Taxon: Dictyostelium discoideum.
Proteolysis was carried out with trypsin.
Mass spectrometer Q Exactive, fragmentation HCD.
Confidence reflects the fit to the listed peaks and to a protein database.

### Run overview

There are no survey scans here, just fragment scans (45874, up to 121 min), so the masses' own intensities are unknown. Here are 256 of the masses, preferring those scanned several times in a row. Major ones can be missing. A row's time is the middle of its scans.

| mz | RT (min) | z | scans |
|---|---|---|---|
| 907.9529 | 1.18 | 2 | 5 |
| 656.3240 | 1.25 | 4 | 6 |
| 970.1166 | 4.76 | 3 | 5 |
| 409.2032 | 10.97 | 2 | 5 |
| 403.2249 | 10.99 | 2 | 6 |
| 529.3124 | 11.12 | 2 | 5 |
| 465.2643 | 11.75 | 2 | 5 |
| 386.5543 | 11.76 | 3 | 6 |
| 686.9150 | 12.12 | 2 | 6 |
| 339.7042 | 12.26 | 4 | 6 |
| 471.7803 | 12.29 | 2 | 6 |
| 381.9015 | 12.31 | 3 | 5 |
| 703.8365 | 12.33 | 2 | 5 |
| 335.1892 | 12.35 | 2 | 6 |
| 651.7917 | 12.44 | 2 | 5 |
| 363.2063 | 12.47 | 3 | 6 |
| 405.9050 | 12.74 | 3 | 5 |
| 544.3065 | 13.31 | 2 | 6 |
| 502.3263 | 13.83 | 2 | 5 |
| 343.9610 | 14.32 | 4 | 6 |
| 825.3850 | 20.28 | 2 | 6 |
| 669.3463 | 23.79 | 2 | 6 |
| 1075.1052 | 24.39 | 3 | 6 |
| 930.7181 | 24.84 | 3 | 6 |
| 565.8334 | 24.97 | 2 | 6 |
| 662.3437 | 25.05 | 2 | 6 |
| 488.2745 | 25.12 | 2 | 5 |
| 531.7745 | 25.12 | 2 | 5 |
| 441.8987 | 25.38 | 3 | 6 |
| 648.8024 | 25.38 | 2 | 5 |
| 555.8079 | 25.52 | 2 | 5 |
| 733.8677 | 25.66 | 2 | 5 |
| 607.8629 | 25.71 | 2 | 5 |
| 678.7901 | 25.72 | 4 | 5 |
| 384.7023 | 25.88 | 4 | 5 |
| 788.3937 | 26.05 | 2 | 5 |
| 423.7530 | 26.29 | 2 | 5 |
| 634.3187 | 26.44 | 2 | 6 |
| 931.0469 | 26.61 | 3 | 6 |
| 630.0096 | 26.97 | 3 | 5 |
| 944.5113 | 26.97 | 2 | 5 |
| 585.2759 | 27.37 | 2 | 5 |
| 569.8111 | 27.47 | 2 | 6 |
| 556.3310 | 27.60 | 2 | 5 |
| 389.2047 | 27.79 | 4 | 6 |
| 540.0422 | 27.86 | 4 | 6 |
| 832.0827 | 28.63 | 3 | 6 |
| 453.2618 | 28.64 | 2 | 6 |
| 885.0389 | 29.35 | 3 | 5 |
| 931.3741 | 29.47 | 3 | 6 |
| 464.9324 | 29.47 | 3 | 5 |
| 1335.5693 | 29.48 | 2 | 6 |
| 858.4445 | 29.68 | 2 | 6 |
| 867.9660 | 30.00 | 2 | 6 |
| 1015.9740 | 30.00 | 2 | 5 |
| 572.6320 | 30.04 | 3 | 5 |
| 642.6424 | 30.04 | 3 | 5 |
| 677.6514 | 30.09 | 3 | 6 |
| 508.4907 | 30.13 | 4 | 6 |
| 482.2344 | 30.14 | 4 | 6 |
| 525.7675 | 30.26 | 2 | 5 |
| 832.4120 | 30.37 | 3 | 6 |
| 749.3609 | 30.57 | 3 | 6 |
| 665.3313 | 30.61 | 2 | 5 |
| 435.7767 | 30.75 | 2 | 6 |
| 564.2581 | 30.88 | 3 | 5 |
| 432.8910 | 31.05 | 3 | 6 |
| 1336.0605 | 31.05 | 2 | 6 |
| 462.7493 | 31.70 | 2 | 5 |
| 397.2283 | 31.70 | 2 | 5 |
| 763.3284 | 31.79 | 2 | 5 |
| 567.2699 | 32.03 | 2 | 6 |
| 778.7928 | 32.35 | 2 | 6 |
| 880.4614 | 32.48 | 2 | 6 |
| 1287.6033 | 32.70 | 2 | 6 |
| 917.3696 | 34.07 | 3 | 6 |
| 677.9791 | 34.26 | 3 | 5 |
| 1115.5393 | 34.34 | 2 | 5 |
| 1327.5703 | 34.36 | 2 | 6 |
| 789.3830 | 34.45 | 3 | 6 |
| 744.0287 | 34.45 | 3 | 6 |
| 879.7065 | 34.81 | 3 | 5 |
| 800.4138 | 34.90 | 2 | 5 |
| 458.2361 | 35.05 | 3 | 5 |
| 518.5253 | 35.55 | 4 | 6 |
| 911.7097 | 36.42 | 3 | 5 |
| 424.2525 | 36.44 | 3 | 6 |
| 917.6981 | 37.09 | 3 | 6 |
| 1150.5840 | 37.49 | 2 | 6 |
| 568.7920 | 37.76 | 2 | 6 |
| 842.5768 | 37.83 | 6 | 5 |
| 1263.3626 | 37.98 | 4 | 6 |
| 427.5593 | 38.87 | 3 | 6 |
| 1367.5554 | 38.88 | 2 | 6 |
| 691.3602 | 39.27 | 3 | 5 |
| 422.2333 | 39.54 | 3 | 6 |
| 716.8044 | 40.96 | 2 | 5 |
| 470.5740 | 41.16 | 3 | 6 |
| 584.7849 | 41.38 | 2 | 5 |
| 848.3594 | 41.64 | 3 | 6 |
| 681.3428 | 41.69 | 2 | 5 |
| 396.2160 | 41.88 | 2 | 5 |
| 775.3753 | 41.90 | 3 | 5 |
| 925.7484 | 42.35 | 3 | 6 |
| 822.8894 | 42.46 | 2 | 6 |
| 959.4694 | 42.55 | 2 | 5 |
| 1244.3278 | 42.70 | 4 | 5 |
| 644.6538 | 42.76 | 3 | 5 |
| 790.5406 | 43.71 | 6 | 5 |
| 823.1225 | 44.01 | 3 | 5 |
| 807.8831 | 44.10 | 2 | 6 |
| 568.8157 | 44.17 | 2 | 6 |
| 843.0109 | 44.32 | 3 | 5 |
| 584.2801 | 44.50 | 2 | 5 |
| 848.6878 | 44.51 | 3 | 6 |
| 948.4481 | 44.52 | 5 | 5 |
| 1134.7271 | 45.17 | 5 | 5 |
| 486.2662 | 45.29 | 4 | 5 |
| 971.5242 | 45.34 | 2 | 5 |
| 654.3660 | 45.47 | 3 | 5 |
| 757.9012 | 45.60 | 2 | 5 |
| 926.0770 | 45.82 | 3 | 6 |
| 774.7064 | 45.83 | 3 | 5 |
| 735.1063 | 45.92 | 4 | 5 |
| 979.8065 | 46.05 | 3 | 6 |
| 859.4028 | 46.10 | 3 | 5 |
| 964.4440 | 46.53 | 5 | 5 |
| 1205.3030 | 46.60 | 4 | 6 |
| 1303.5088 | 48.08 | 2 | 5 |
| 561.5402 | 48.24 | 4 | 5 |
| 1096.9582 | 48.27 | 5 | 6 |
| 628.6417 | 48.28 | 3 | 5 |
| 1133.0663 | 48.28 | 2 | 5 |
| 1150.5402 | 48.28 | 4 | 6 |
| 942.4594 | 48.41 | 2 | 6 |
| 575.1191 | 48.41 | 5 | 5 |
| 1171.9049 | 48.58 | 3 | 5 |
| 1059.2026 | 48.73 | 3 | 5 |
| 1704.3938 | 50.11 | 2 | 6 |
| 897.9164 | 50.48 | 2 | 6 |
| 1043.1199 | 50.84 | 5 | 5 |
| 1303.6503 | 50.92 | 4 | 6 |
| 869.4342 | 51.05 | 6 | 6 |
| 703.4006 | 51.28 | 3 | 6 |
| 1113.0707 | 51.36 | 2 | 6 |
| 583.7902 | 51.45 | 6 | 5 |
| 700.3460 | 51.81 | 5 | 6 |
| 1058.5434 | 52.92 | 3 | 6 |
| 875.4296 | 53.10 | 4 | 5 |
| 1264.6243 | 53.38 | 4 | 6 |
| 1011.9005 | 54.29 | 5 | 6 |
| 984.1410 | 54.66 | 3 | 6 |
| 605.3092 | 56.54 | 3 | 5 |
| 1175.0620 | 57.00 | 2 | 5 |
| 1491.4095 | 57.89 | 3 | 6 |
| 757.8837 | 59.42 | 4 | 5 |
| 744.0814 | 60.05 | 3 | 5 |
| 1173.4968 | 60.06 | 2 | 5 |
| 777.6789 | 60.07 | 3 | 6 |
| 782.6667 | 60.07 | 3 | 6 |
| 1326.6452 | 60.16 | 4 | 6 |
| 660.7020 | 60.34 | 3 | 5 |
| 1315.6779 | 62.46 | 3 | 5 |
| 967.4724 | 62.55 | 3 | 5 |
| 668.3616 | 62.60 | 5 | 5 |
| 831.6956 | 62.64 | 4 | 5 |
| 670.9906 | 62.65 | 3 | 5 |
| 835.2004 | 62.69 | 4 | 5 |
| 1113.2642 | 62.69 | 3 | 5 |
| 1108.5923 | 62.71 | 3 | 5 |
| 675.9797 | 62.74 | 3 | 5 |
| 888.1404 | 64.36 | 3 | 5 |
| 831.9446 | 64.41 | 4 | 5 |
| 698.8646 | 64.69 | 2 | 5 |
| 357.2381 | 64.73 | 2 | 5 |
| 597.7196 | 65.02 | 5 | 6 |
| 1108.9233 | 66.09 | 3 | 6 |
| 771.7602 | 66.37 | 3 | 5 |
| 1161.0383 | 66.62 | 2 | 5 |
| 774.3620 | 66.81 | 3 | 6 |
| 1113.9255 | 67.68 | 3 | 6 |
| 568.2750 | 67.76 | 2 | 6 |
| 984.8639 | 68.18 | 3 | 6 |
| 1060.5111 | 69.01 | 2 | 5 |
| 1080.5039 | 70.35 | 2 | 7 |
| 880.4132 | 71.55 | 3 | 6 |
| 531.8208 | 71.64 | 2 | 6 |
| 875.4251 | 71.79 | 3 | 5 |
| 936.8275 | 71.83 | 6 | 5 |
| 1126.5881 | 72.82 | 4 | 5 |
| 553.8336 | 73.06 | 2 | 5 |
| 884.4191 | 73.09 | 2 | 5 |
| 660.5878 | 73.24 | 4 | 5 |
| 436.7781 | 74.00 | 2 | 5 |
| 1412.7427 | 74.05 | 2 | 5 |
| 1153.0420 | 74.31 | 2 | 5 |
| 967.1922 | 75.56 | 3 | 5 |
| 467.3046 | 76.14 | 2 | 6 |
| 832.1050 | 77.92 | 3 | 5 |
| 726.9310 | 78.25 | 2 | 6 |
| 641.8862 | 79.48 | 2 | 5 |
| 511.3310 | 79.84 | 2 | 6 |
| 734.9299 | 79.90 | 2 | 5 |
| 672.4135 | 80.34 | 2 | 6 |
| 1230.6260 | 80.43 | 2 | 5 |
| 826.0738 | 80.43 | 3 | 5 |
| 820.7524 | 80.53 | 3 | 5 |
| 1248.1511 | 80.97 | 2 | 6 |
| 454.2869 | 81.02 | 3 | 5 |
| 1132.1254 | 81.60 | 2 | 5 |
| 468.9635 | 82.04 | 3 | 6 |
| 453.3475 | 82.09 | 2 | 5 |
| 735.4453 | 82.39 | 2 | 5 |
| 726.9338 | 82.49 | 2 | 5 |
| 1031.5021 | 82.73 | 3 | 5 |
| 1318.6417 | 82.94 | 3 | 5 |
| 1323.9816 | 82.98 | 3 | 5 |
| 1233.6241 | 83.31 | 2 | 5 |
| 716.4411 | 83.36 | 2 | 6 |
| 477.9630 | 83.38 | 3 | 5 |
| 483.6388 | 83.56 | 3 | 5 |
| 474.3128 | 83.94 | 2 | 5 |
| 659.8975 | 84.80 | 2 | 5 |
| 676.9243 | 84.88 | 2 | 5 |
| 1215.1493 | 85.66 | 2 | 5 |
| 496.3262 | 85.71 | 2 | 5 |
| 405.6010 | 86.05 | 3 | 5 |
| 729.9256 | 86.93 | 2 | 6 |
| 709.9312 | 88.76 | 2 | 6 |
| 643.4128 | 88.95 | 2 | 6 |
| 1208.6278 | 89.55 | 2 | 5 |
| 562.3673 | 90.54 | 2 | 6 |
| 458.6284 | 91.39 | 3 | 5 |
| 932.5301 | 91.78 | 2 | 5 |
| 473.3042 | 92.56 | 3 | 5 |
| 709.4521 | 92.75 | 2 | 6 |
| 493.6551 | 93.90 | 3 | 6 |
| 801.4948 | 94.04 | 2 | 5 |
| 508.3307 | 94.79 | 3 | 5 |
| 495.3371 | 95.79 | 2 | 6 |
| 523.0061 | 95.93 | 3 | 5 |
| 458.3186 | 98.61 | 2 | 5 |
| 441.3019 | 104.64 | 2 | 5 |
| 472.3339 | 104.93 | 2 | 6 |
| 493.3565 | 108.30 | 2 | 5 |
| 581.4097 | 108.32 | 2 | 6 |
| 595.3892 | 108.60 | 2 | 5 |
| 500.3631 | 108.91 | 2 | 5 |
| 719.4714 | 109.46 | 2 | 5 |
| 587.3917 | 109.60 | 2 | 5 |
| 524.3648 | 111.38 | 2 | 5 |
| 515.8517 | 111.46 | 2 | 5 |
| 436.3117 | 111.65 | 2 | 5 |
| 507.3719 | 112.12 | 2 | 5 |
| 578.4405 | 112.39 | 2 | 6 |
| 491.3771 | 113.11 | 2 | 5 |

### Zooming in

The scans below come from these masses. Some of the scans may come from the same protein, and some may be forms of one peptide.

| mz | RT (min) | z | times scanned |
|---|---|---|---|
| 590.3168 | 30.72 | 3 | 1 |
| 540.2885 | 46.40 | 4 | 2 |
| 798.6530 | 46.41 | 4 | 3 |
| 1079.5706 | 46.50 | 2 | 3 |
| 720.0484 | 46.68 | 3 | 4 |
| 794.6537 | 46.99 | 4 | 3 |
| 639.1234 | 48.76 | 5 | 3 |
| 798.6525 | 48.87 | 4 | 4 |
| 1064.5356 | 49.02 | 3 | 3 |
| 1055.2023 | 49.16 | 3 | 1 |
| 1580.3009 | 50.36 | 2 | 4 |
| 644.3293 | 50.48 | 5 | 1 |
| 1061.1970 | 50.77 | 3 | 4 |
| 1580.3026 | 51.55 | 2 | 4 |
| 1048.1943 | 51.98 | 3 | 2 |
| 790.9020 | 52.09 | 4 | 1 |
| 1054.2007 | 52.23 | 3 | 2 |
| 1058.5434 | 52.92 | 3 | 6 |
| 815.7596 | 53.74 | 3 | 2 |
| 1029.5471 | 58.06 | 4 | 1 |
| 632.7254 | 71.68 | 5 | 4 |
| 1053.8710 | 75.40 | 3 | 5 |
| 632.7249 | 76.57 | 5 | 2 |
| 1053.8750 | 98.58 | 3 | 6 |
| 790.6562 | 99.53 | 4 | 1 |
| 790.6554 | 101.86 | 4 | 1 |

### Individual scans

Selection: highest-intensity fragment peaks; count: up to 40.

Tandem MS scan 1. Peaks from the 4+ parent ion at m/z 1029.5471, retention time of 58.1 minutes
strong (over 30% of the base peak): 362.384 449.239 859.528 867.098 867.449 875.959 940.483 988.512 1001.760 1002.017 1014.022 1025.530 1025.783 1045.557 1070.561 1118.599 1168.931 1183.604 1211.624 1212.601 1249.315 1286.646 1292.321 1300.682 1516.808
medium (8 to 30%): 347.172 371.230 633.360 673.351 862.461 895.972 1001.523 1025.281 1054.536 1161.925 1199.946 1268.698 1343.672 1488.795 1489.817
Rank 1: IKELESSRPVETFPHEFLWTEEVNSRDLLIASQSK, 90%
From: PH domain-containing protein DDB_G0275795 (DDB_G0275795, Q1ZXL0)
Annotation: {"449.24": "y_4", "633.36": "y_6 +IA", "859.53": "y_8 +LL", "988.51": "y_17++", "1118.60": "y_19++ +FL", "371.23": "b_3 +IKE", "1268.70": "b_11", "1516.81": "b_13 +TF", "875.96": "b_15++ +PH", "940.48": "b_16++ +E", "1014.02": "b_17++ +F", "1070.56": "b_18++ +L", "867.45": "b_15-NH3++", "1025.28": "precursor-NH3++++", "1025.53": "precursor-NH3++++ isotope", "1025.78": "precursor-NH3++++ 2nd isotope"}

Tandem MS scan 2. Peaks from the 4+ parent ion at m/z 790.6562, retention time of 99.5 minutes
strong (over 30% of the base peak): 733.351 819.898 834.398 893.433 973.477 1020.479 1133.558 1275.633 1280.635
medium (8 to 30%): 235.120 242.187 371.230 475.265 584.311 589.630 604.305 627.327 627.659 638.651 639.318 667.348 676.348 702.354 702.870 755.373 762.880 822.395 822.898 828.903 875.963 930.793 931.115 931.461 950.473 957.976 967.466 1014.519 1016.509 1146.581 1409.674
Rank 1: IKELESSRPVETFPHEFLWTEEVNSR, 90%
From: PH domain-containing protein DDB_G0275795 (DDB_G0275795, Q1ZXL0)
Annotation: {"475.27": "y_4", "604.31": "y_5 +E", "733.35": "y_6 +E", "834.40": "y_7 +T", "1020.48": "y_8 +W", "1133.56": "y_9 +L", "1280.64": "y_10 +F", "1409.67": "y_11 +E", "822.40": "y_13++ +PH", "973.48": "y_24+++", "242.19": "b_2 +IK", "371.23": "b_3 +E", "875.96": "b_15++", "584.31": "b_15+++", "627.33": "b_16+++ +E", "676.35": "b_17+++ +F", "235.12": "internal-PH", "627.66": "b_16+++ isotope", "822.90": "y_13++ isotope"}

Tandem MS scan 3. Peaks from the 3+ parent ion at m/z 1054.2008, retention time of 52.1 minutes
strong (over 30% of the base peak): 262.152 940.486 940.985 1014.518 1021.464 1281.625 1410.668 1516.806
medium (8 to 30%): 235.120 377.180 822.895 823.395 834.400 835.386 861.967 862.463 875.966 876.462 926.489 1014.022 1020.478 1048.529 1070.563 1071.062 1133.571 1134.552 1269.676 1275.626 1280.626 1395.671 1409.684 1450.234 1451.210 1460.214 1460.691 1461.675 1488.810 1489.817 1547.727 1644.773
Against scan 2, the neutral mass is about 0.98 Da heavier. The peaks in common include that scan's b_15++. Moved by the same mass: scan 2's y_7 to 835.39, y_8 to 1021.46, y_9 to 1134.55, y_10 to 1281.63, y_11 to 1410.67.
Rank 1: IKELESSRPVETFPHEFLWTEEVN(+0.98)SR, 90%
From: PH domain-containing protein DDB_G0275795 (DDB_G0275795, Q1ZXL0)
Annotation: {"262.15": "y_2 +SR", "377.18": "y_3 +N(+0.98)", "835.39": "y_7", "1021.46": "y_8 +W", "1134.55": "y_9 +L", "1281.63": "y_10 +F", "1410.67": "y_11 +E", "1547.73": "y_12 +H", "1644.77": "y_13 +P", "822.90": "y_13++", "1395.67": "y_23++", "1460.21": "y_24++ +E", "1516.81": "b_13", "875.97": "b_15++ +PH", "940.49": "b_16++ +E", "1014.02": "b_17++ +F", "1070.56": "b_18++ +L", "1450.23": "b_24++", "1451.21": "y_24-H2O++", "926.49": "b_8-NH3", "1488.81": "a_13", "1048.53": "precursor-NH3+++", "235.12": "internal-PH", "823.40": "y_13++ isotope", "876.46": "b_15++ isotope", "940.99": "b_16++ isotope", "1014.52": "b_17++ isotope", "1071.06": "b_18++ isotope", "1489.82": "a_13 isotope"}

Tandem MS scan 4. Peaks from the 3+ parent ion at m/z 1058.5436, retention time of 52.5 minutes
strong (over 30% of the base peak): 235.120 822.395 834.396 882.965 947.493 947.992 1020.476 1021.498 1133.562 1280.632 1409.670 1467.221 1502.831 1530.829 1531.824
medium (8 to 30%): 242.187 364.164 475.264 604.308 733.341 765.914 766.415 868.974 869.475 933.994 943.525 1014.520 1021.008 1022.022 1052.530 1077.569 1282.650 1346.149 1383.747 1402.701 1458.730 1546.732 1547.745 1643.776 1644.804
Relative to scan 2, this peptide measures about 14.01 Da heavier. Recurring here: scan 2's y_5, y_6, y_7, y_8, y_9, y_10, y_11 and y_13++. Shifted by that mass, divided by the ion's charge: that scan's b_15++ to 882.97.
Rank 1: IKELESSRPVE(+14.02)TFPHEFLWTEEVNSR, 65%; IKELE(+14.02)SSRPVETFPHEFLWTEEVNSR, 10%; IKE(+14.02)LESSRPVETFPHEFLWTEEVNSR, 10%; something else, 15%
From: PH domain-containing protein DDB_G0275795 (DDB_G0275795, Q1ZXL0)
Annotation (first sequence): {"475.26": "y_4", "604.31": "y_5 +E", "733.34": "y_6 +E", "834.40": "y_7 +T", "1020.48": "y_8 +W", "1133.56": "y_9 +L", "1280.63": "y_10 +F", "1409.67": "y_11 +E", "1546.73": "y_12 +H", "1643.78": "y_13 +P", "822.40": "y_13++", "242.19": "b_2 +IK", "943.53": "b_8", "1383.75": "b_12", "1530.83": "b_13 +F", "765.91": "b_13++", "882.97": "b_15++ +PH", "947.49": "b_16++ +E", "1077.57": "b_18++ +FL", "1502.83": "a_13", "1052.53": "precursor-H2O+++", "235.12": "internal-PH", "364.16": "internal-PHE", "766.42": "b_13++ isotope", "947.99": "b_16++ isotope", "1531.82": "b_13 isotope", "1547.75": "y_12 isotope"}

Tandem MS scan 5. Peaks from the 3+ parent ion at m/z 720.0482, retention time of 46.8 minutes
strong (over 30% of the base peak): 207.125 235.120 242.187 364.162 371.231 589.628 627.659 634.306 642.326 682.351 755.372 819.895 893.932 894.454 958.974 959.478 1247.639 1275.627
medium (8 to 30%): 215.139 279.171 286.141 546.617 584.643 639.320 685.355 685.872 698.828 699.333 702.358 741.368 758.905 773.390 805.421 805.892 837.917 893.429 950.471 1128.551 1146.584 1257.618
Against scan 3, the neutral mass is about 1002.46 Da lighter. Moved by the same mass, divided by the ion's charge: that scan's y_10 to 279.17 (y_2 here), y_13 to 642.33 (y_5 here), y_23++ to 894.45 (y_15++ here), y_24++ to 958.97 (y_16++ here).
Rank 1: IKELESSRPVETFPHEFL, 90%
From: PH domain-containing protein DDB_G0275795 (DDB_G0275795, Q1ZXL0)
Annotation: {"279.17": "y_2 +FL", "642.33": "y_5 +PHE", "773.39": "y_13++", "837.92": "y_14++ +E", "894.45": "y_15++ +L", "958.97": "y_16++ +E", "682.35": "y_17+++ +K", "242.19": "b_2 +IK", "371.23": "b_3 +E", "758.91": "b_13++", "950.47": "y_16-NH3++", "364.16": "internal-PHE", "959.48": "y_16++ isotope"}

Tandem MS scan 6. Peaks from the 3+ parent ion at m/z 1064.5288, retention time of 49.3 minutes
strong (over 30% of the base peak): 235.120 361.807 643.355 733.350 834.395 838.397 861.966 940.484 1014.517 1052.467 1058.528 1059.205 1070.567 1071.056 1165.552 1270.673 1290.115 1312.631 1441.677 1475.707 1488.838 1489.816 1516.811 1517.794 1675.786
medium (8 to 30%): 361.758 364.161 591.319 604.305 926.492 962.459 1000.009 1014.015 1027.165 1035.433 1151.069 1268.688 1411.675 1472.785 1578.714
Rank 1: IKELESSRPVETFPHEFLW(+31.99)TEEVNSR, 40%; something else, 60%
From: PH domain-containing protein DDB_G0275795 (DDB_G0275795, Q1ZXL0), if the peptide is right
Annotation: {"604.31": "y_5", "733.35": "y_6 +E", "834.40": "y_7 +T", "1052.47": "y_8 +W(+31.99)", "1165.55": "y_9 +L", "1312.63": "y_10 +F", "1441.68": "y_11 +E", "1578.71": "y_12 +H", "1675.79": "y_13 +P", "838.40": "y_13++", "962.46": "y_15++ +TF", "1290.12": "y_21++", "1475.71": "y_24++ +ELE", "1268.69": "b_11", "1516.81": "b_13 +TF", "940.48": "b_16++ +PHE", "1014.02": "b_17++ +F", "1070.57": "b_18++ +L", "1035.43": "y_8-NH3", "926.49": "b_8-NH3", "1058.53": "precursor-H2O+++", "235.12": "internal-PH", "364.16": "internal-PHE"}

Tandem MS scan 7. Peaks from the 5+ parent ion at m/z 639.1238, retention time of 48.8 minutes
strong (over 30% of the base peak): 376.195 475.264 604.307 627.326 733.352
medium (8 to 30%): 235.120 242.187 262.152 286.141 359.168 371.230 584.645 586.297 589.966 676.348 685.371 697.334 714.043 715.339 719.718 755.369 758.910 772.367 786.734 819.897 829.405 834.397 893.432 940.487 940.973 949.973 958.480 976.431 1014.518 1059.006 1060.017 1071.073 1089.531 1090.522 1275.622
Against scan 2, the neutral mass is about 31.99 Da heavier. Shared peaks include that scan's b_2, b_3, b_16+++, b_17+++, y_4, y_5, y_6 and y_7.
Rank 1: IKELESSRPVETFPHEFLW(+31.99)TEEVNSR, 85%; something else, 15%
From: PH domain-containing protein DDB_G0275795 (DDB_G0275795, Q1ZXL0)
Annotation: {"262.15": "y_2 +SR", "376.20": "y_3 +N", "475.26": "y_4 +V", "604.31": "y_5 +E", "733.35": "y_6 +E", "834.40": "y_7 +T", "242.19": "b_2 +IK", "371.23": "b_3 +E", "685.37": "b_12++", "758.91": "b_13++ +F", "940.49": "b_16++ +PHE", "627.33": "b_16+++", "676.35": "b_17+++ +F", "714.04": "b_18+++ +L", "786.73": "b_19+++ +W(+31.99)", "359.17": "y_3-NH3", "586.30": "y_5-H2O", "715.34": "y_6-H2O", "235.12": "internal-PH"}

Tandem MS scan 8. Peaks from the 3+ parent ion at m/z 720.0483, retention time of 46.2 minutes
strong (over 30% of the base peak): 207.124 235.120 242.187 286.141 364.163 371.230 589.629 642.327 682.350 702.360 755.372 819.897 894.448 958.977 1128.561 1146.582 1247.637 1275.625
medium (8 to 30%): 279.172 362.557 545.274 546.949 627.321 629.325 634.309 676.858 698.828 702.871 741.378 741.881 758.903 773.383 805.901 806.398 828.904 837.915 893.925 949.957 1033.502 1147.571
Same precursor as scan 5. The peaks in common include scan 5's b_3, b_13++, y_2, y_5, y_14++, y_15++, y_16++ and y_17+++.
Rank 1: IKELESSRPVETFPHEFL, 90%
From: PH domain-containing protein DDB_G0275795 (DDB_G0275795, Q1ZXL0)
Annotation: {"279.17": "y_2 +FL", "545.27": "y_4 +HE", "642.33": "y_5 +P", "837.92": "y_14++", "894.45": "y_15++ +L", "958.98": "y_16++ +E", "682.35": "y_17+++ +K", "242.19": "b_2 +IK", "371.23": "b_3 +E", "758.90": "b_13++", "828.90": "y_14-H2O++", "676.86": "b_12-NH3++", "364.16": "internal-PHE"}

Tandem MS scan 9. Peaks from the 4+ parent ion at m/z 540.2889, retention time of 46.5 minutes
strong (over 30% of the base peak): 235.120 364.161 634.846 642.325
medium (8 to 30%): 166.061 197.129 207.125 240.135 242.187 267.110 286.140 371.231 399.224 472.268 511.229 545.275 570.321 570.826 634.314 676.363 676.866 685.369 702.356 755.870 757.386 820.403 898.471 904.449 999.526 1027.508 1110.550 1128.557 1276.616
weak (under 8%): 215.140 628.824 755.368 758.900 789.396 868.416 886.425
Same neutral mass as scan 8, at another charge and at about the same time. Recurring here: that scan's b_2, b_3, b_13++, y_4 and y_5.
Rank 1: IKELESSRPVETFPHEFL, 90%
From: PH domain-containing protein DDB_G0275795 (DDB_G0275795, Q1ZXL0)
Annotation: {"545.28": "y_4", "642.33": "y_5 +P", "789.40": "y_6 +F", "242.19": "b_2 +IK", "371.23": "b_3 +E", "472.27": "b_8++", "570.32": "b_10++ +PV", "634.85": "b_11++ +E", "685.37": "b_12++ +T", "758.90": "b_13++ +F", "676.36": "b_12-H2O++", "676.87": "b_12-NH3++", "364.16": "internal-PHE", "511.23": "internal-FPHE", "570.83": "b_10++ isotope"}

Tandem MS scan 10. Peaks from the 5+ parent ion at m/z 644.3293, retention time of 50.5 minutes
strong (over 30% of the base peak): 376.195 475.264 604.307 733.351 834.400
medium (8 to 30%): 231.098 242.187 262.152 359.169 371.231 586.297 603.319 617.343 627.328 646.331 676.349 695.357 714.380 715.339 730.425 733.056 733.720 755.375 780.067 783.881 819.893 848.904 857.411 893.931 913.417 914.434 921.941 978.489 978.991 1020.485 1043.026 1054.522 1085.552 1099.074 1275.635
Rank 1: not identified

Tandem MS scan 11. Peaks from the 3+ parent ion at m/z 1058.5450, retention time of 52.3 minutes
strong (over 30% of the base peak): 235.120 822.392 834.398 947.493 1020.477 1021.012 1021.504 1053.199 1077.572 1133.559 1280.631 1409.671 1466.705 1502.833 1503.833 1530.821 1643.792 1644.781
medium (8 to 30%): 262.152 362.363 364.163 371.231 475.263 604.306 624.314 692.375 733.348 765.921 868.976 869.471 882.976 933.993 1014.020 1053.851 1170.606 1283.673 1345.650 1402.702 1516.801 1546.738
Rank 1: IKELESSRPVE(+14.02)TFPHEFLWTEEVNSR, 40%; IKELE(+14.02)SSRPVETFPHEFLWTEEVNSR, 40%; IKELESSR(+14.02)PVETFPHEFLWTEEVNSR, 5%; something else, 15%
From: PH domain-containing protein DDB_G0275795 (DDB_G0275795, Q1ZXL0)
Annotation (first sequence): {"262.15": "y_2 +SR", "475.26": "y_4 +VN", "604.31": "y_5 +E", "733.35": "y_6 +E", "834.40": "y_7 +T", "1020.48": "y_8 +W", "1133.56": "y_9 +L", "1280.63": "y_10 +F", "1409.67": "y_11 +E", "1546.74": "y_12 +H", "1643.79": "y_13 +P", "822.39": "y_13++", "1345.65": "y_22++", "1466.71": "y_24++ +EL", "371.23": "b_3 +IKE", "692.38": "b_12++", "1530.82": "b_13 +F", "765.92": "b_13++", "882.98": "b_15++ +PH", "947.49": "b_16++ +E", "1021.01": "b_17++ +F", "1077.57": "b_18++ +L", "1170.61": "b_19++ +W", "1502.83": "a_13", "235.12": "internal-PH", "364.16": "internal-PHE", "624.31": "internal-PHEFL", "1503.83": "a_13 isotope"}

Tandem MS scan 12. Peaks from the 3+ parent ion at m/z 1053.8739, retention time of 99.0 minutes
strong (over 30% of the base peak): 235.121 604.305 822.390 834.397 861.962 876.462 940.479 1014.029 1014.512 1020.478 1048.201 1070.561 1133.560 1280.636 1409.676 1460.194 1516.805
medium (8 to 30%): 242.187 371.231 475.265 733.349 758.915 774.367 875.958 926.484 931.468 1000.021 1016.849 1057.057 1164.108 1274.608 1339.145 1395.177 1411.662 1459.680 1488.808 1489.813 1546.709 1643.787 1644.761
The same neutral mass as scan 2, at another charge and at about the same time. Shared peaks include scan 2's y_5, y_6, y_7, y_8, y_9, y_10, y_11 and y_13++.
Rank 1: IKELESSRPVETFPHEFLWTEEVNSR, 90%
From: PH domain-containing protein DDB_G0275795 (DDB_G0275795, Q1ZXL0)
Annotation: {"475.27": "y_4", "604.31": "y_5 +E", "733.35": "y_6 +E", "834.40": "y_7 +T", "1020.48": "y_8 +W", "1133.56": "y_9 +L", "1280.64": "y_10 +F", "1409.68": "y_11 +E", "1643.79": "y_13 +PH", "822.39": "y_13++", "1395.18": "y_23++", "242.19": "b_2 +IK", "371.23": "b_3 +E", "1516.81": "b_13", "758.92": "b_13++", "875.96": "b_15++ +PH", "940.48": "b_16++ +E", "1014.03": "b_17++ +F", "1070.56": "b_18++ +L", "926.48": "b_8-NH3", "931.47": "b_16-H2O++", "1488.81": "a_13", "1048.20": "precursor-NH3+++", "235.12": "internal-PH", "876.46": "b_15++ isotope", "1489.81": "a_13 isotope"}

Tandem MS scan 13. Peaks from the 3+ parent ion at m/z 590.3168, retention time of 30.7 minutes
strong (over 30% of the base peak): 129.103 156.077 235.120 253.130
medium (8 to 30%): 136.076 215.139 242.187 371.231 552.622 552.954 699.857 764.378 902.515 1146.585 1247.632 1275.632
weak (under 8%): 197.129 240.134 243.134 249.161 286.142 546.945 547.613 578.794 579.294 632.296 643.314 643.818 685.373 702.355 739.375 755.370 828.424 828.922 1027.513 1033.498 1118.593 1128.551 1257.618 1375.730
Relative to scan 5, the neutral mass is about 389.19 Da lighter. Recurring here: that scan's b_2 and b_3. Shifted by that mass, divided by the ion's charge: scan 5's y_5 to 253.13 (y_2 here), y_13++ to 578.79 (y_10++ here), y_14++ to 643.31 (y_11++ here), y_15++ to 699.86 (y_12++ here), y_16++ to 764.38 (y_13++ here).
Rank 1: IKELESSRPVETFPH, 99%
From: PH domain-containing protein DDB_G0275795 (DDB_G0275795, Q1ZXL0)
Annotation: {"156.08": "y_1 +H", "253.13": "y_2 +P", "578.79": "y_10++", "643.31": "y_11++ +E", "699.86": "y_12++ +L", "764.38": "y_13++ +E", "828.42": "y_14++ +K", "552.62": "y_14+++", "242.19": "b_2 +IK", "371.23": "b_3 +E", "685.37": "b_12++", "235.12": "y_2-H2O", "755.37": "y_13-H2O++", "552.95": "y_14+++ isotope", "579.29": "y_10++ isotope", "643.82": "y_11++ isotope", "828.92": "y_14++ isotope"}

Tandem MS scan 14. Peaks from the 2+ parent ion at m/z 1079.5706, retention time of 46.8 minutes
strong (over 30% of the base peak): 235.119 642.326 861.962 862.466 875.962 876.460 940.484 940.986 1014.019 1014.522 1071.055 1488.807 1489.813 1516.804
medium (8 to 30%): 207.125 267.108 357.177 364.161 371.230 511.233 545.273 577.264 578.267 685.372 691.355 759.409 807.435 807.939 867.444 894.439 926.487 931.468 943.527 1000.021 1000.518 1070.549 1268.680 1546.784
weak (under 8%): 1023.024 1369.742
The same neutral mass as scan 9, in a different charge state and at about the same time. Shared peaks include scan 9's b_3, b_12++, y_4 and y_5.
Rank 1: IKELESSRPVETFPHEFL, 99%
From: PH domain-containing protein DDB_G0275795 (DDB_G0275795, Q1ZXL0)
Annotation: {"545.27": "y_4", "642.33": "y_5 +P", "1023.02": "y_17++", "371.23": "b_3 +IKE", "943.53": "b_8", "1268.68": "b_11 +PVE", "1369.74": "b_12 +T", "685.37": "b_12++", "1516.80": "b_13 +F", "807.44": "b_14++ +P", "875.96": "b_15++ +H", "940.48": "b_16++ +E", "1014.02": "b_17++ +F", "867.44": "b_15-NH3++", "1488.81": "a_13", "1071.06": "precursor-NH3++", "207.13": "internal-PH-CO", "235.12": "internal-PH", "267.11": "internal-HE", "364.16": "internal-PHE", "511.23": "internal-FPHE", "807.94": "b_14++ isotope", "876.46": "b_15++ isotope", "940.99": "b_16++ isotope", "1014.52": "b_17++ isotope", "1489.81": "a_13 isotope"}

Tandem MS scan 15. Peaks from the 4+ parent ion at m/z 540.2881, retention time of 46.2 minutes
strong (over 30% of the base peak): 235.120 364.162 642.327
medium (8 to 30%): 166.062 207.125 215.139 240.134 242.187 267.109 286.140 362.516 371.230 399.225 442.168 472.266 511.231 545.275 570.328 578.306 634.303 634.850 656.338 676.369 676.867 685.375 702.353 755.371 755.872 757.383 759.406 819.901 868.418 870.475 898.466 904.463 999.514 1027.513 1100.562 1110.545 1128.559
The same neutral mass as scan 8, at another charge and at about the same time. Shared peaks include that scan's b_2, b_3, y_4 and y_5.
Rank 1: IKELESSRPVETFPHEFL, 90%
From: PH domain-containing protein DDB_G0275795 (DDB_G0275795, Q1ZXL0)
Annotation: {"545.28": "y_4", "642.33": "y_5 +P", "242.19": "b_2 +IK", "371.23": "b_3 +E", "472.27": "b_8++", "570.33": "b_10++ +PV", "634.85": "b_11++ +E", "685.38": "b_12++ +T", "676.37": "b_12-H2O++", "676.87": "b_12-NH3++", "364.16": "internal-PHE", "511.23": "internal-FPHE"}

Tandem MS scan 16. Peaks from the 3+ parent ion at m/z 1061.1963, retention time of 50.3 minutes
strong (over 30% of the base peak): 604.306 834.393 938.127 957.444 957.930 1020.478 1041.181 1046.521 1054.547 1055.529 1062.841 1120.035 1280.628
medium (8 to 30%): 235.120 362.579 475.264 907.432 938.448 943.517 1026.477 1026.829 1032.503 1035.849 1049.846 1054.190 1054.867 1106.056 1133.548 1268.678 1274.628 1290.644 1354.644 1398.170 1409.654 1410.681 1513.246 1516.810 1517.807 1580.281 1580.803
Rank 1: IKELESSRPVETFPHEFLWTEEVNSR, carrying a sodium ion in place of a proton (+21.982 Da) at an undetermined site, 40%; something else, 60%
From: PH domain-containing protein DDB_G0275795 (DDB_G0275795, Q1ZXL0), if the peptide is right
Annotation: {"475.26": "y_4", "604.31": "y_5 +E", "834.39": "y_7 +TE", "1020.48": "y_8 +W", "1133.55": "y_9 +L", "1280.63": "y_10 +F", "957.44": "y_15++", "1120.04": "y_18++ +PVE", "943.52": "b_8", "1268.68": "b_11 +PVE", "1516.81": "b_13 +TF", "1055.53": "precursor-NH3+++", "1517.81": "b_13 isotope"}

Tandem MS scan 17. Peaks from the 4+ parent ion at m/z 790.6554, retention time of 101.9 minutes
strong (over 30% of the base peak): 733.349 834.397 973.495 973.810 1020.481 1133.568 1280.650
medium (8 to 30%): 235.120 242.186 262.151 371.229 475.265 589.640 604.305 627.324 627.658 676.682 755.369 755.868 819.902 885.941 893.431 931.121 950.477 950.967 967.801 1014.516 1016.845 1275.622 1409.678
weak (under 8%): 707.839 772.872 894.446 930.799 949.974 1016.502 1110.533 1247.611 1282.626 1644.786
The same precursor as scan 2, but 2 min later. The peaks in common include scan 2's b_16+++, y_4, y_5, y_6, y_7, y_8, y_9 and y_11.
Rank 1: IKELESSRPVETFPHEFLWTEEVNSR, 90%
From: PH domain-containing protein DDB_G0275795 (DDB_G0275795, Q1ZXL0)
Annotation: {"262.15": "y_2 +SR", "475.27": "y_4 +VN", "604.31": "y_5 +E", "733.35": "y_6 +E", "834.40": "y_7 +T", "1020.48": "y_8 +W", "1133.57": "y_9 +L", "1409.68": "y_11 +EF", "242.19": "b_2 +IK", "371.23": "b_3 +E", "627.32": "b_16+++", "235.12": "internal-PH", "627.66": "b_16+++ isotope"}

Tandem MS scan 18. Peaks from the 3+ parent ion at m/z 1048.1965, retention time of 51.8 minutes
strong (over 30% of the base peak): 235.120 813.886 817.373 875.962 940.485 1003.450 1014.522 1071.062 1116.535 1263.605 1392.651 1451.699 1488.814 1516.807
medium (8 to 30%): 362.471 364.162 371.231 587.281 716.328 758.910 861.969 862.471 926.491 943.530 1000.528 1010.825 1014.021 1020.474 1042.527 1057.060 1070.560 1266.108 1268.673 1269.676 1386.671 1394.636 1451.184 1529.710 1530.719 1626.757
Compared with scan 17, the neutral mass is about 17.02 Da lighter. Shared peaks include that scan's b_3. Shifted by that mass: that scan's y_5 to 587.28, y_6 to 716.33, y_7 to 817.37, y_8 to 1003.45, y_9 to 1116.54.
Rank 1: IKELESSRPVETFPHEFLWTEEVN(-17.03)SR, 70%; something else, 30%
From: PH domain-containing protein DDB_G0275795 (DDB_G0275795, Q1ZXL0), if the peptide is right
Annotation: {"587.28": "y_5", "716.33": "y_6 +E", "817.37": "y_7 +T", "1003.45": "y_8 +W", "1116.54": "y_9 +L", "1263.61": "y_10 +F", "1392.65": "y_11 +E", "1529.71": "y_12 +H", "1626.76": "y_13 +P", "813.89": "y_13++", "1386.67": "y_23++", "1451.18": "y_24++ +E", "371.23": "b_3 +IKE", "943.53": "b_8", "1516.81": "b_13", "758.91": "b_13++", "875.96": "b_15++ +PH", "940.49": "b_16++ +E", "1014.02": "b_17++ +F", "1070.56": "b_18++ +L", "926.49": "b_8-NH3", "1488.81": "a_13", "1042.53": "precursor-NH3+++", "235.12": "internal-PH", "364.16": "internal-PHE", "1014.52": "b_17++ isotope", "1071.06": "b_18++ isotope", "1451.70": "y_24++ isotope", "1530.72": "y_12 isotope"}

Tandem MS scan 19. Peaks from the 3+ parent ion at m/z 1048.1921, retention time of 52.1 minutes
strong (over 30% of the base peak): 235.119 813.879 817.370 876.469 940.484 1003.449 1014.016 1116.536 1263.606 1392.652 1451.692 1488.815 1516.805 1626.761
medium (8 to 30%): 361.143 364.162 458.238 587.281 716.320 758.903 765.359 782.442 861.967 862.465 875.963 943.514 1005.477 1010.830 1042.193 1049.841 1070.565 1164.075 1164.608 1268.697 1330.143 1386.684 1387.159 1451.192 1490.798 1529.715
Against scan 17, the neutral mass is about 17.04 Da lighter. Shifted by that mass: that scan's y_4 to 458.24, y_5 to 587.28, y_6 to 716.32, y_7 to 817.37, y_8 to 1003.45.
Rank 1: IKELESSRPVETFPHEFLWTEEVN(-17.03)SR, 70%; something else, 30%
From: PH domain-containing protein DDB_G0275795 (DDB_G0275795, Q1ZXL0), if the peptide is right
Annotation: {"458.24": "y_4", "587.28": "y_5 +E", "716.32": "y_6 +E", "817.37": "y_7 +T", "1003.45": "y_8 +W", "1116.54": "y_9 +L", "1263.61": "y_10 +F", "1392.65": "y_11 +E", "1529.72": "y_12 +H", "765.36": "y_12++", "1626.76": "y_13 +P", "813.88": "y_13++", "1330.14": "y_22++", "1386.68": "y_23++ +L", "1451.19": "y_24++ +E", "943.51": "b_8", "1268.70": "b_11 +PVE", "1516.81": "b_13 +TF", "758.90": "b_13++", "875.96": "b_15++ +PH", "940.48": "b_16++ +E", "1014.02": "b_17++ +F", "1070.57": "b_18++ +L", "1488.82": "a_13", "1042.19": "precursor-H2O+++", "235.12": "internal-PH", "364.16": "internal-PHE", "876.47": "b_15++ isotope", "1451.69": "y_24++ isotope"}

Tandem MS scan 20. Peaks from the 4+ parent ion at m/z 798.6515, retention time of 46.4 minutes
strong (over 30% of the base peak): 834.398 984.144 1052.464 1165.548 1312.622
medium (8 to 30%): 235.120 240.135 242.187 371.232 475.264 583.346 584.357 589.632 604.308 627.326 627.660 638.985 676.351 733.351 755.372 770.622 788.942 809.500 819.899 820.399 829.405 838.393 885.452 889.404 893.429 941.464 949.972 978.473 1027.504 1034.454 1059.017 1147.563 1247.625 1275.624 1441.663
Rank 1: IKELESSRPVETFPHEFLW(+31.99)TEEVNSR, 40%; something else, 60%
From: PH domain-containing protein DDB_G0275795 (DDB_G0275795, Q1ZXL0), if the peptide is right
Annotation: {"475.26": "y_4", "604.31": "y_5 +E", "733.35": "y_6 +E", "834.40": "y_7 +T", "1052.46": "y_8 +W(+31.99)", "1165.55": "y_9 +L", "1312.62": "y_10 +F", "1441.66": "y_11 +E", "838.39": "y_13++ +PH", "984.14": "y_24+++", "242.19": "b_2 +IK", "371.23": "b_3 +E", "627.33": "b_16+++", "676.35": "b_17+++ +F", "1034.45": "y_8-H2O", "235.12": "internal-PH", "627.66": "b_16+++ isotope"}

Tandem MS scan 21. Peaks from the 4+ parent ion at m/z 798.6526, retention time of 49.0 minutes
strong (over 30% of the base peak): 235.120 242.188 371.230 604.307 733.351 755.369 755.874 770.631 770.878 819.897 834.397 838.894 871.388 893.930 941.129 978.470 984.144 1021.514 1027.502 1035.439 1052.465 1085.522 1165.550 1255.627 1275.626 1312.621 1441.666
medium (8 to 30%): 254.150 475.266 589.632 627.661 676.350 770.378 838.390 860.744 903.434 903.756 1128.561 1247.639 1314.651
Rank 1: IKELESSRPVETFPHEFLW(+31.99)TEEVNSR, 40%; something else, 60%
From: PH domain-containing protein DDB_G0275795 (DDB_G0275795, Q1ZXL0), if the peptide is right
Annotation: {"475.27": "y_4", "604.31": "y_5 +E", "733.35": "y_6 +E", "834.40": "y_7 +T", "1052.47": "y_8 +W(+31.99)", "1165.55": "y_9 +L", "1312.62": "y_10 +F", "1441.67": "y_11 +E", "838.39": "y_13++ +PH", "903.43": "y_22+++", "941.13": "y_23+++ +L", "984.14": "y_24+++ +E", "770.38": "y_25++++ +K", "242.19": "b_2 +IK", "371.23": "b_3 +E", "676.35": "b_17+++", "1035.44": "y_8-NH3", "235.12": "internal-PH", "770.63": "y_25++++ isotope", "770.88": "y_25++++ 2nd isotope", "838.89": "y_13++ isotope"}

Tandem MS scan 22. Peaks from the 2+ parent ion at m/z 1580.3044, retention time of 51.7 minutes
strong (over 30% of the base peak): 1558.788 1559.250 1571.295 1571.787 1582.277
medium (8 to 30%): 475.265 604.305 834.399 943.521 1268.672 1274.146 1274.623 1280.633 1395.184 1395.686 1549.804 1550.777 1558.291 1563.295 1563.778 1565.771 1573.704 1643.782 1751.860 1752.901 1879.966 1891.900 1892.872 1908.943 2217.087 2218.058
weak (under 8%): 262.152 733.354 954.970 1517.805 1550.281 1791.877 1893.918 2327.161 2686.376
Same neutral mass as scan 2, in a different charge state, but 48 min earlier. The peaks in common include that scan's y_4, y_5, y_6, y_7 and y_10.
Rank 1: IKELESSRPVETFPHEFLWTEEVNSR, 90%
From: PH domain-containing protein DDB_G0275795 (DDB_G0275795, Q1ZXL0)
Annotation: {"262.15": "y_2 +SR", "475.27": "y_4 +VN", "604.31": "y_5 +E", "733.35": "y_6 +E", "834.40": "y_7 +T", "1280.63": "y_10 +FLW", "1643.78": "y_13 +PHE", "1891.90": "y_15 +TF", "2217.09": "y_18 +PVE", "1395.18": "y_23++", "943.52": "b_8", "1268.67": "b_11 +PVE", "1879.97": "b_16", "1571.30": "precursor-H2O++", "1571.79": "precursor-NH3++", "1395.69": "y_23++ isotope"}

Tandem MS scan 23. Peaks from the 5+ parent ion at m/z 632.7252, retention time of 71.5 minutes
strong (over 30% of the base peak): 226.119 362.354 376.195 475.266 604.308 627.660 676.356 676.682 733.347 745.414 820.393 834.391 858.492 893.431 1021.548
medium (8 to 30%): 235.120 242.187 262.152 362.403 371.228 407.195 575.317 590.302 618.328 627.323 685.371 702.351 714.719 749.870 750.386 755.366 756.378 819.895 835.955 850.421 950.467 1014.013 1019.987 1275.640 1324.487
Same neutral mass as scan 17, at another charge, but 30 min earlier. The peaks in common include that scan's b_2, b_3, b_16+++, y_2, y_4, y_5, y_6 and y_7.
Rank 1: IKELESSRPVETFPHEFLWTEEVNSR, 90%
From: PH domain-containing protein DDB_G0275795 (DDB_G0275795, Q1ZXL0)
Annotation: {"262.15": "y_2 +SR", "376.20": "y_3 +N", "475.27": "y_4 +V", "604.31": "y_5 +E", "733.35": "y_6 +E", "834.39": "y_7 +T", "242.19": "b_2 +IK", "371.23": "b_3 +E", "685.37": "b_12++", "627.32": "b_16+++", "1014.01": "b_17++ +F", "676.36": "b_17+++", "750.39": "b_13-NH3++", "235.12": "internal-PH"}

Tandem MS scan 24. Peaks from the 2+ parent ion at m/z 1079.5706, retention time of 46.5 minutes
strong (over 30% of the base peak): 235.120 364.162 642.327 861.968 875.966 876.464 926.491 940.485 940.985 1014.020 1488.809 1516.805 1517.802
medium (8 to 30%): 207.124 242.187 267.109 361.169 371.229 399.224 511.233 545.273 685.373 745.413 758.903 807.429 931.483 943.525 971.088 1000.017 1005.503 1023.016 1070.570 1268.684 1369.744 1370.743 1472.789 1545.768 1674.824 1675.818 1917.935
Same precursor as scan 14 and at about the same time. The peaks in common include scan 14's b_13, b_14++, b_15++, b_16++, b_17++, y_4, y_5 and y_17++.
Rank 1: IKELESSRPVETFPHEFL, 99%
From: PH domain-containing protein DDB_G0275795 (DDB_G0275795, Q1ZXL0)
Annotation: {"545.27": "y_4", "642.33": "y_5 +P", "1545.77": "y_13", "1674.82": "y_14 +E", "1023.02": "y_17++ +KEL", "242.19": "b_2 +IK", "371.23": "b_3 +E", "943.53": "b_8", "1268.68": "b_11 +PVE", "1369.74": "b_12 +T", "685.37": "b_12++", "1516.81": "b_13 +F", "758.90": "b_13++", "807.43": "b_14++ +P", "875.97": "b_15++ +H", "940.49": "b_16++ +E", "1014.02": "b_17++ +F", "926.49": "b_8-NH3", "931.48": "b_16-H2O++", "1005.50": "b_17-NH3++", "1488.81": "a_13", "1070.57": "precursor-H2O++", "207.12": "internal-PH-CO", "235.12": "internal-PH", "267.11": "internal-HE", "364.16": "internal-PHE", "511.23": "internal-FPHE", "876.46": "b_15++ isotope", "940.99": "b_16++ isotope", "1370.74": "b_12 isotope", "1517.80": "b_13 isotope", "1675.82": "y_14 isotope"}

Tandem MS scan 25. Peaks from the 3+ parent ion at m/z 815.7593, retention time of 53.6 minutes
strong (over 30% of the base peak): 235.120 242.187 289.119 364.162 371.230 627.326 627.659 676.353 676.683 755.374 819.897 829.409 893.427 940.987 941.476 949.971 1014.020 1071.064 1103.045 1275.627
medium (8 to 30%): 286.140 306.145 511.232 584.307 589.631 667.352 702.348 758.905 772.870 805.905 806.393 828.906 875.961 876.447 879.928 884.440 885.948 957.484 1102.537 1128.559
Against scan 14, the neutral mass is about 287.13 Da heavier. Recurring here: scan 14's b_3, b_15++ and b_17++.
Rank 1: IKELESSRPVETFPHEFLWT, 90%
From: PH domain-containing protein DDB_G0275795 (DDB_G0275795, Q1ZXL0)
Annotation: {"306.15": "y_2 +WT", "1102.54": "y_18++", "242.19": "b_2 +IK", "371.23": "b_3 +E", "758.91": "b_13++", "875.96": "b_15++ +PH", "1014.02": "b_17++ +EF", "1103.05": "y_18++ isotope"}

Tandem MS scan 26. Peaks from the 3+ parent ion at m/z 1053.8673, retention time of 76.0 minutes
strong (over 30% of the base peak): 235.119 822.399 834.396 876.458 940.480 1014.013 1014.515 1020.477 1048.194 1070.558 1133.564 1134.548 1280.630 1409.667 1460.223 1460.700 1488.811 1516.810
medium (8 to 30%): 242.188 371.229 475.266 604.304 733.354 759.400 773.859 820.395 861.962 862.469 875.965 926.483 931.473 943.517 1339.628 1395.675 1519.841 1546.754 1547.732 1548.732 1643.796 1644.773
Same neutral mass as scan 23, at another charge, but 4 min later. Recurring here: that scan's b_2, b_3, b_17++, y_4, y_5, y_6 and y_7.
Rank 1: IKELESSRPVETFPHEFLWTEEVNSR, 99%
From: PH domain-containing protein DDB_G0275795 (DDB_G0275795, Q1ZXL0)
Annotation: {"475.27": "y_4", "604.30": "y_5 +E", "733.35": "y_6 +E", "834.40": "y_7 +T", "1020.48": "y_8 +W", "1133.56": "y_9 +L", "1280.63": "y_10 +F", "1409.67": "y_11 +E", "1546.75": "y_12 +H", "773.86": "y_12++", "1643.80": "y_13 +P", "822.40": "y_13++", "242.19": "b_2 +IK", "371.23": "b_3 +E", "943.52": "b_8", "1516.81": "b_13", "875.97": "b_15++ +PH", "940.48": "b_16++ +E", "1014.01": "b_17++ +F", "1070.56": "b_18++ +L", "926.48": "b_8-NH3", "931.47": "b_16-H2O++", "1488.81": "a_13", "1048.19": "precursor-NH3+++", "235.12": "internal-PH", "1014.52": "b_17++ isotope"}

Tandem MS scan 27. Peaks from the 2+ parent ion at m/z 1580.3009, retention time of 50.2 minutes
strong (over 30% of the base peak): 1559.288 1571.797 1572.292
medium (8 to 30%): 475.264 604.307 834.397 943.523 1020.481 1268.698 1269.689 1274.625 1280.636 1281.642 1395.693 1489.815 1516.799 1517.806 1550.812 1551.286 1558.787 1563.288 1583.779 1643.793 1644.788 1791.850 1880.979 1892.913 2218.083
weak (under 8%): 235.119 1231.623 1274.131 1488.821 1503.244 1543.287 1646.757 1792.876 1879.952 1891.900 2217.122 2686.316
Same neutral mass as scan 23, in a different charge state, but 21 min earlier. The peaks in common include that scan's y_4, y_5 and y_7.
Rank 1: IKELESSRPVETFPHEFLWTEEVNSR, 90%
From: PH domain-containing protein DDB_G0275795 (DDB_G0275795, Q1ZXL0)
Annotation: {"475.26": "y_4", "604.31": "y_5 +E", "834.40": "y_7 +TE", "1020.48": "y_8 +W", "1280.64": "y_10 +FL", "1643.79": "y_13 +PHE", "1891.90": "y_15 +TF", "1274.13": "y_21++", "943.52": "b_8", "1268.70": "b_11 +PVE", "1516.80": "b_13 +TF", "1879.95": "b_16 +PHE", "1488.82": "a_13", "1571.80": "precursor-NH3++", "1281.64": "y_10 isotope", "1489.82": "a_13 isotope", "1517.81": "b_13 isotope", "1572.29": "precursor-NH3++ isotope", "1644.79": "y_13 isotope", "1892.91": "y_15 isotope"}

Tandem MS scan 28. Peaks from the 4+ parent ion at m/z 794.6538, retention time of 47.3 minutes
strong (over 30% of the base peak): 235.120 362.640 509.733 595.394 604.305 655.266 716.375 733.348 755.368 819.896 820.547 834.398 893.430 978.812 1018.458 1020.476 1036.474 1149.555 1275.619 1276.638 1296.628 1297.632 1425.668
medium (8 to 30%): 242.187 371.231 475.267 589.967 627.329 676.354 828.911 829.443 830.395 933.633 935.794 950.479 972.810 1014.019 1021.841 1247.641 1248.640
Rank 1: IKELESSRPVETFPHEFLW(+15.99)TEEVNSR, 40%; something else, 60%
From: PH domain-containing protein DDB_G0275795 (DDB_G0275795, Q1ZXL0), if the peptide is right
Annotation: {"475.27": "y_4", "604.31": "y_5 +E", "733.35": "y_6 +E", "834.40": "y_7 +T", "1036.47": "y_8 +W(+15.99)", "1149.56": "y_9 +L", "1296.63": "y_10 +F", "1425.67": "y_11 +E", "830.40": "y_13++ +PH", "935.79": "y_23+++", "978.81": "y_24+++ +E", "242.19": "b_2 +IK", "371.23": "b_3 +E", "627.33": "b_16+++", "1014.02": "b_17++ +F", "676.35": "b_17+++", "1018.46": "y_8-H2O", "509.73": "y_8-H2O++", "235.12": "internal-PH", "1297.63": "y_10 isotope"}

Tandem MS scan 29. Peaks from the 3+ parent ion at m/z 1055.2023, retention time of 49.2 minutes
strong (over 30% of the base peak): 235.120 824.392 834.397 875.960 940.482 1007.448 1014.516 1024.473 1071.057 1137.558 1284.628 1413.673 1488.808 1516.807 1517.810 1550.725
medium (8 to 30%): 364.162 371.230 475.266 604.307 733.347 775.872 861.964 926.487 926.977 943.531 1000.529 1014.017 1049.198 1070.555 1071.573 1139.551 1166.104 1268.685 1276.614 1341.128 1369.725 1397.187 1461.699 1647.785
Against scan 12, the neutral mass is about 3.99 Da heavier. Shared peaks include that scan's b_15++, b_16++, b_17++, b_18++, y_4, y_5, y_6 and y_7. Shifted by that mass: scan 12's y_8 to 1024.47, y_9 to 1137.56, y_10 to 1284.63, y_11 to 1413.67, y_13 to 1647.79.
Rank 1: IKELESSRPVETFPHEFLW(+3.99)TEEVNSR, 90%
From: PH domain-containing protein DDB_G0275795 (DDB_G0275795, Q1ZXL0)
Annotation: {"475.27": "y_4", "604.31": "y_5 +E", "733.35": "y_6 +E", "834.40": "y_7 +T", "1024.47": "y_8 +W(+3.99)", "1137.56": "y_9 +L", "1284.63": "y_10 +F", "1413.67": "y_11 +E", "1550.73": "y_12 +H", "775.87": "y_12++", "1647.79": "y_13 +P", "824.39": "y_13++", "1397.19": "y_23++", "1461.70": "y_24++ +E", "371.23": "b_3 +IKE", "943.53": "b_8", "1268.69": "b_11 +PVE", "1369.73": "b_12 +T", "1516.81": "b_13 +F", "875.96": "b_15++ +PH", "940.48": "b_16++ +E", "1014.02": "b_17++ +F", "1070.56": "b_18++ +L", "1007.45": "y_8-NH3", "926.49": "b_8-NH3", "1488.81": "a_13", "1049.20": "precursor-H2O+++", "235.12": "internal-PH", "364.16": "internal-PHE", "1014.52": "b_17++ isotope", "1071.06": "b_18++ isotope", "1517.81": "b_13 isotope"}

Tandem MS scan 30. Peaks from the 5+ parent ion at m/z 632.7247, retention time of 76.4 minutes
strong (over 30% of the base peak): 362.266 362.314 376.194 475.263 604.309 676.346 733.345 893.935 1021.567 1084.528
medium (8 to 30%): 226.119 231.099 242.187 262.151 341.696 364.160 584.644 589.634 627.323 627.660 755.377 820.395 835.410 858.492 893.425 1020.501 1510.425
The same precursor as scan 23, but 5 min later. Recurring here: scan 23's b_2, b_16+++, b_17+++, y_2, y_3, y_4, y_5 and y_6.
Rank 1: IKELESSRPVETFPHEFLWTEEVNSR, 90%
From: PH domain-containing protein DDB_G0275795 (DDB_G0275795, Q1ZXL0)
Annotation: {"262.15": "y_2 +SR", "376.19": "y_3 +N", "475.26": "y_4 +V", "604.31": "y_5 +E", "733.35": "y_6 +E", "242.19": "b_2 +IK", "627.32": "b_16+++", "676.35": "b_17+++ +F", "341.70": "b_6-H2O++", "231.10": "internal-ET", "364.16": "internal-PHE", "627.66": "b_16+++ isotope"}

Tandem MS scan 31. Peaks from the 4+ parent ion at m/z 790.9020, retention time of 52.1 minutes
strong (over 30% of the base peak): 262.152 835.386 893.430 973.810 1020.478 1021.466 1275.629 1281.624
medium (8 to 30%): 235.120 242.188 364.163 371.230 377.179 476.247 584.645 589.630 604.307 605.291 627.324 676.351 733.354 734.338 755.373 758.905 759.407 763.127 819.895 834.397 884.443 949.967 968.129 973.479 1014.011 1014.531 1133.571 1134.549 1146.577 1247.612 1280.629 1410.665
Same neutral mass as scan 3, at another charge and at about the same time. Recurring here: that scan's b_17++, y_2, y_3, y_7, y_8, y_9, y_10 and y_11.
Rank 1: IKELESSRPVETFPHEFLWTEEVN(+0.98)SR, 99%
From: PH domain-containing protein DDB_G0275795 (DDB_G0275795, Q1ZXL0)
Annotation: {"262.15": "y_2 +SR", "377.18": "y_3 +N(+0.98)", "476.25": "y_4 +V", "605.29": "y_5 +E", "734.34": "y_6 +E", "835.39": "y_7 +T", "1021.47": "y_8 +W", "1134.55": "y_9 +L", "1281.62": "y_10 +F", "1410.67": "y_11 +E", "973.81": "y_24+++", "242.19": "b_2 +IK", "371.23": "b_3 +E", "758.91": "b_13++", "627.32": "b_16+++ +PHE", "1014.01": "b_17++ +F", "676.35": "b_17+++", "235.12": "internal-PH", "364.16": "internal-PHE", "759.41": "b_13++ isotope"}

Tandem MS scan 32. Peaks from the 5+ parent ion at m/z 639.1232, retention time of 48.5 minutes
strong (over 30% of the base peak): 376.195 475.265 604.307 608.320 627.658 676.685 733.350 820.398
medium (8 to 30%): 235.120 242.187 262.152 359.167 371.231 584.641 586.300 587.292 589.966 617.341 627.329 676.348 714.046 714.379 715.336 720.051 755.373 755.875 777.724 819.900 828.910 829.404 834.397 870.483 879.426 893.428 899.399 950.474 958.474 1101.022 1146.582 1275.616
Rank 1: IKELESSRPVETFPHEFLW(+31.99)TEEVNSR, 30%; something else, 70%
From: PH domain-containing protein DDB_G0275795 (DDB_G0275795, Q1ZXL0), if the peptide is right
Annotation: {"262.15": "y_2 +SR", "376.20": "y_3 +N", "475.27": "y_4 +V", "604.31": "y_5 +E", "733.35": "y_6 +E", "834.40": "y_7 +T", "242.19": "b_2 +IK", "371.23": "b_3 +E", "627.33": "b_16+++", "676.35": "b_17+++ +F", "714.05": "b_18+++ +L", "359.17": "y_3-NH3", "586.30": "y_5-H2O", "715.34": "y_6-H2O", "235.12": "internal-PH", "627.66": "b_16+++ isotope", "676.69": "b_17+++ isotope", "714.38": "b_18+++ isotope"}

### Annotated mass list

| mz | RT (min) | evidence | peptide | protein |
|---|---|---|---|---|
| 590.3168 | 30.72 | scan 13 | IKELESSRPVETFPH | DDB_G0275795 |
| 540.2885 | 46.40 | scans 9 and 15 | IKELESSRPVETFPHEFL | DDB_G0275795 |
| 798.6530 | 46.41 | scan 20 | IKELESSRPVETFPHEFLW(+31.99)TEEVNSR (only a guess) | DDB_G0275795, if the peptide is right |
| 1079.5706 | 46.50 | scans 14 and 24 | IKELESSRPVETFPHEFL | DDB_G0275795 |
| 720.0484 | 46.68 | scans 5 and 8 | IKELESSRPVETFPHEFL | DDB_G0275795 |
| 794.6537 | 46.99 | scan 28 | IKELESSRPVETFPHEFLW(+15.99)TEEVNSR (only a guess) | DDB_G0275795, if the peptide is right |
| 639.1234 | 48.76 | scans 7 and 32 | IKELESSRPVETFPHEFLW(+31.99)TEEVNSR | DDB_G0275795 |
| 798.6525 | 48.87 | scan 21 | IKELESSRPVETFPHEFLW(+31.99)TEEVNSR (only a guess) | DDB_G0275795, if the peptide is right |
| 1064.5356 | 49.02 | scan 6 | IKELESSRPVETFPHEFLW(+31.99)TEEVNSR (only a guess) | DDB_G0275795, if the peptide is right |
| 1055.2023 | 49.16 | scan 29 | IKELESSRPVETFPHEFLW(+3.99)TEEVNSR | DDB_G0275795 |
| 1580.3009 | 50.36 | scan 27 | IKELESSRPVETFPHEFLWTEEVNSR | DDB_G0275795 |
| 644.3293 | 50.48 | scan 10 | unlabelled | - |
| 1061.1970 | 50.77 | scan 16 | IKELESSRPVETFPHEFLWTEEVNSR with a sodium ion in place of a proton (+21.982 Da) (unlocalised) (only a guess) | DDB_G0275795, if the peptide is right |
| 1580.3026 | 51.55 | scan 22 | IKELESSRPVETFPHEFLWTEEVNSR | DDB_G0275795 |
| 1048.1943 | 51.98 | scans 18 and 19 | IKELESSRPVETFPHEFLWTEEVN(-17.03)SR (uncertain) | DDB_G0275795, if the peptide is right |
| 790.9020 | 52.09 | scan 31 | IKELESSRPVETFPHEFLWTEEVN(+0.98)SR | DDB_G0275795 |
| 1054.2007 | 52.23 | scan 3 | IKELESSRPVETFPHEFLWTEEVN(+0.98)SR | DDB_G0275795 |
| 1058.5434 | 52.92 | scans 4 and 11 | IKELESSRPVE(+14.02)TFPHEFLWTEEVNSR (site uncertain) | DDB_G0275795 |
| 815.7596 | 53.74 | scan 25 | IKELESSRPVETFPHEFLWT | DDB_G0275795 |
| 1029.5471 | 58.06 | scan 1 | IKELESSRPVETFPHEFLWTEEVNSRDLLIASQSK | DDB_G0275795 |
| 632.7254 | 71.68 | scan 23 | IKELESSRPVETFPHEFLWTEEVNSR | DDB_G0275795 |
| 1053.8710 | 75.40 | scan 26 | IKELESSRPVETFPHEFLWTEEVNSR | DDB_G0275795 |
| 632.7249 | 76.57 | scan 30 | IKELESSRPVETFPHEFLWTEEVNSR | DDB_G0275795 |
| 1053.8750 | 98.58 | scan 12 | IKELESSRPVETFPHEFLWTEEVNSR | DDB_G0275795 |
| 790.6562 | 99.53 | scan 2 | IKELESSRPVETFPHEFLWTEEVNSR | DDB_G0275795 |
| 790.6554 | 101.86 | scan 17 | IKELESSRPVETFPHEFLWTEEVNSR | DDB_G0275795 |

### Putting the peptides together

- Scans 1, 2, 3, 4, 5, 7, 8, 9, 11, 12, 13, 14, 15, 17, 22, 23, 24, 25, 26, 27, 29, 30 and 31: 5 peptides of PH domain-containing protein DDB_G0275795 (DDB_G0275795, Q1ZXL0). These scans cover residues 568-602 of its 808 residues. Scans 6, 16, 18, 19, 20, 21, 28 and 32 may belong here too.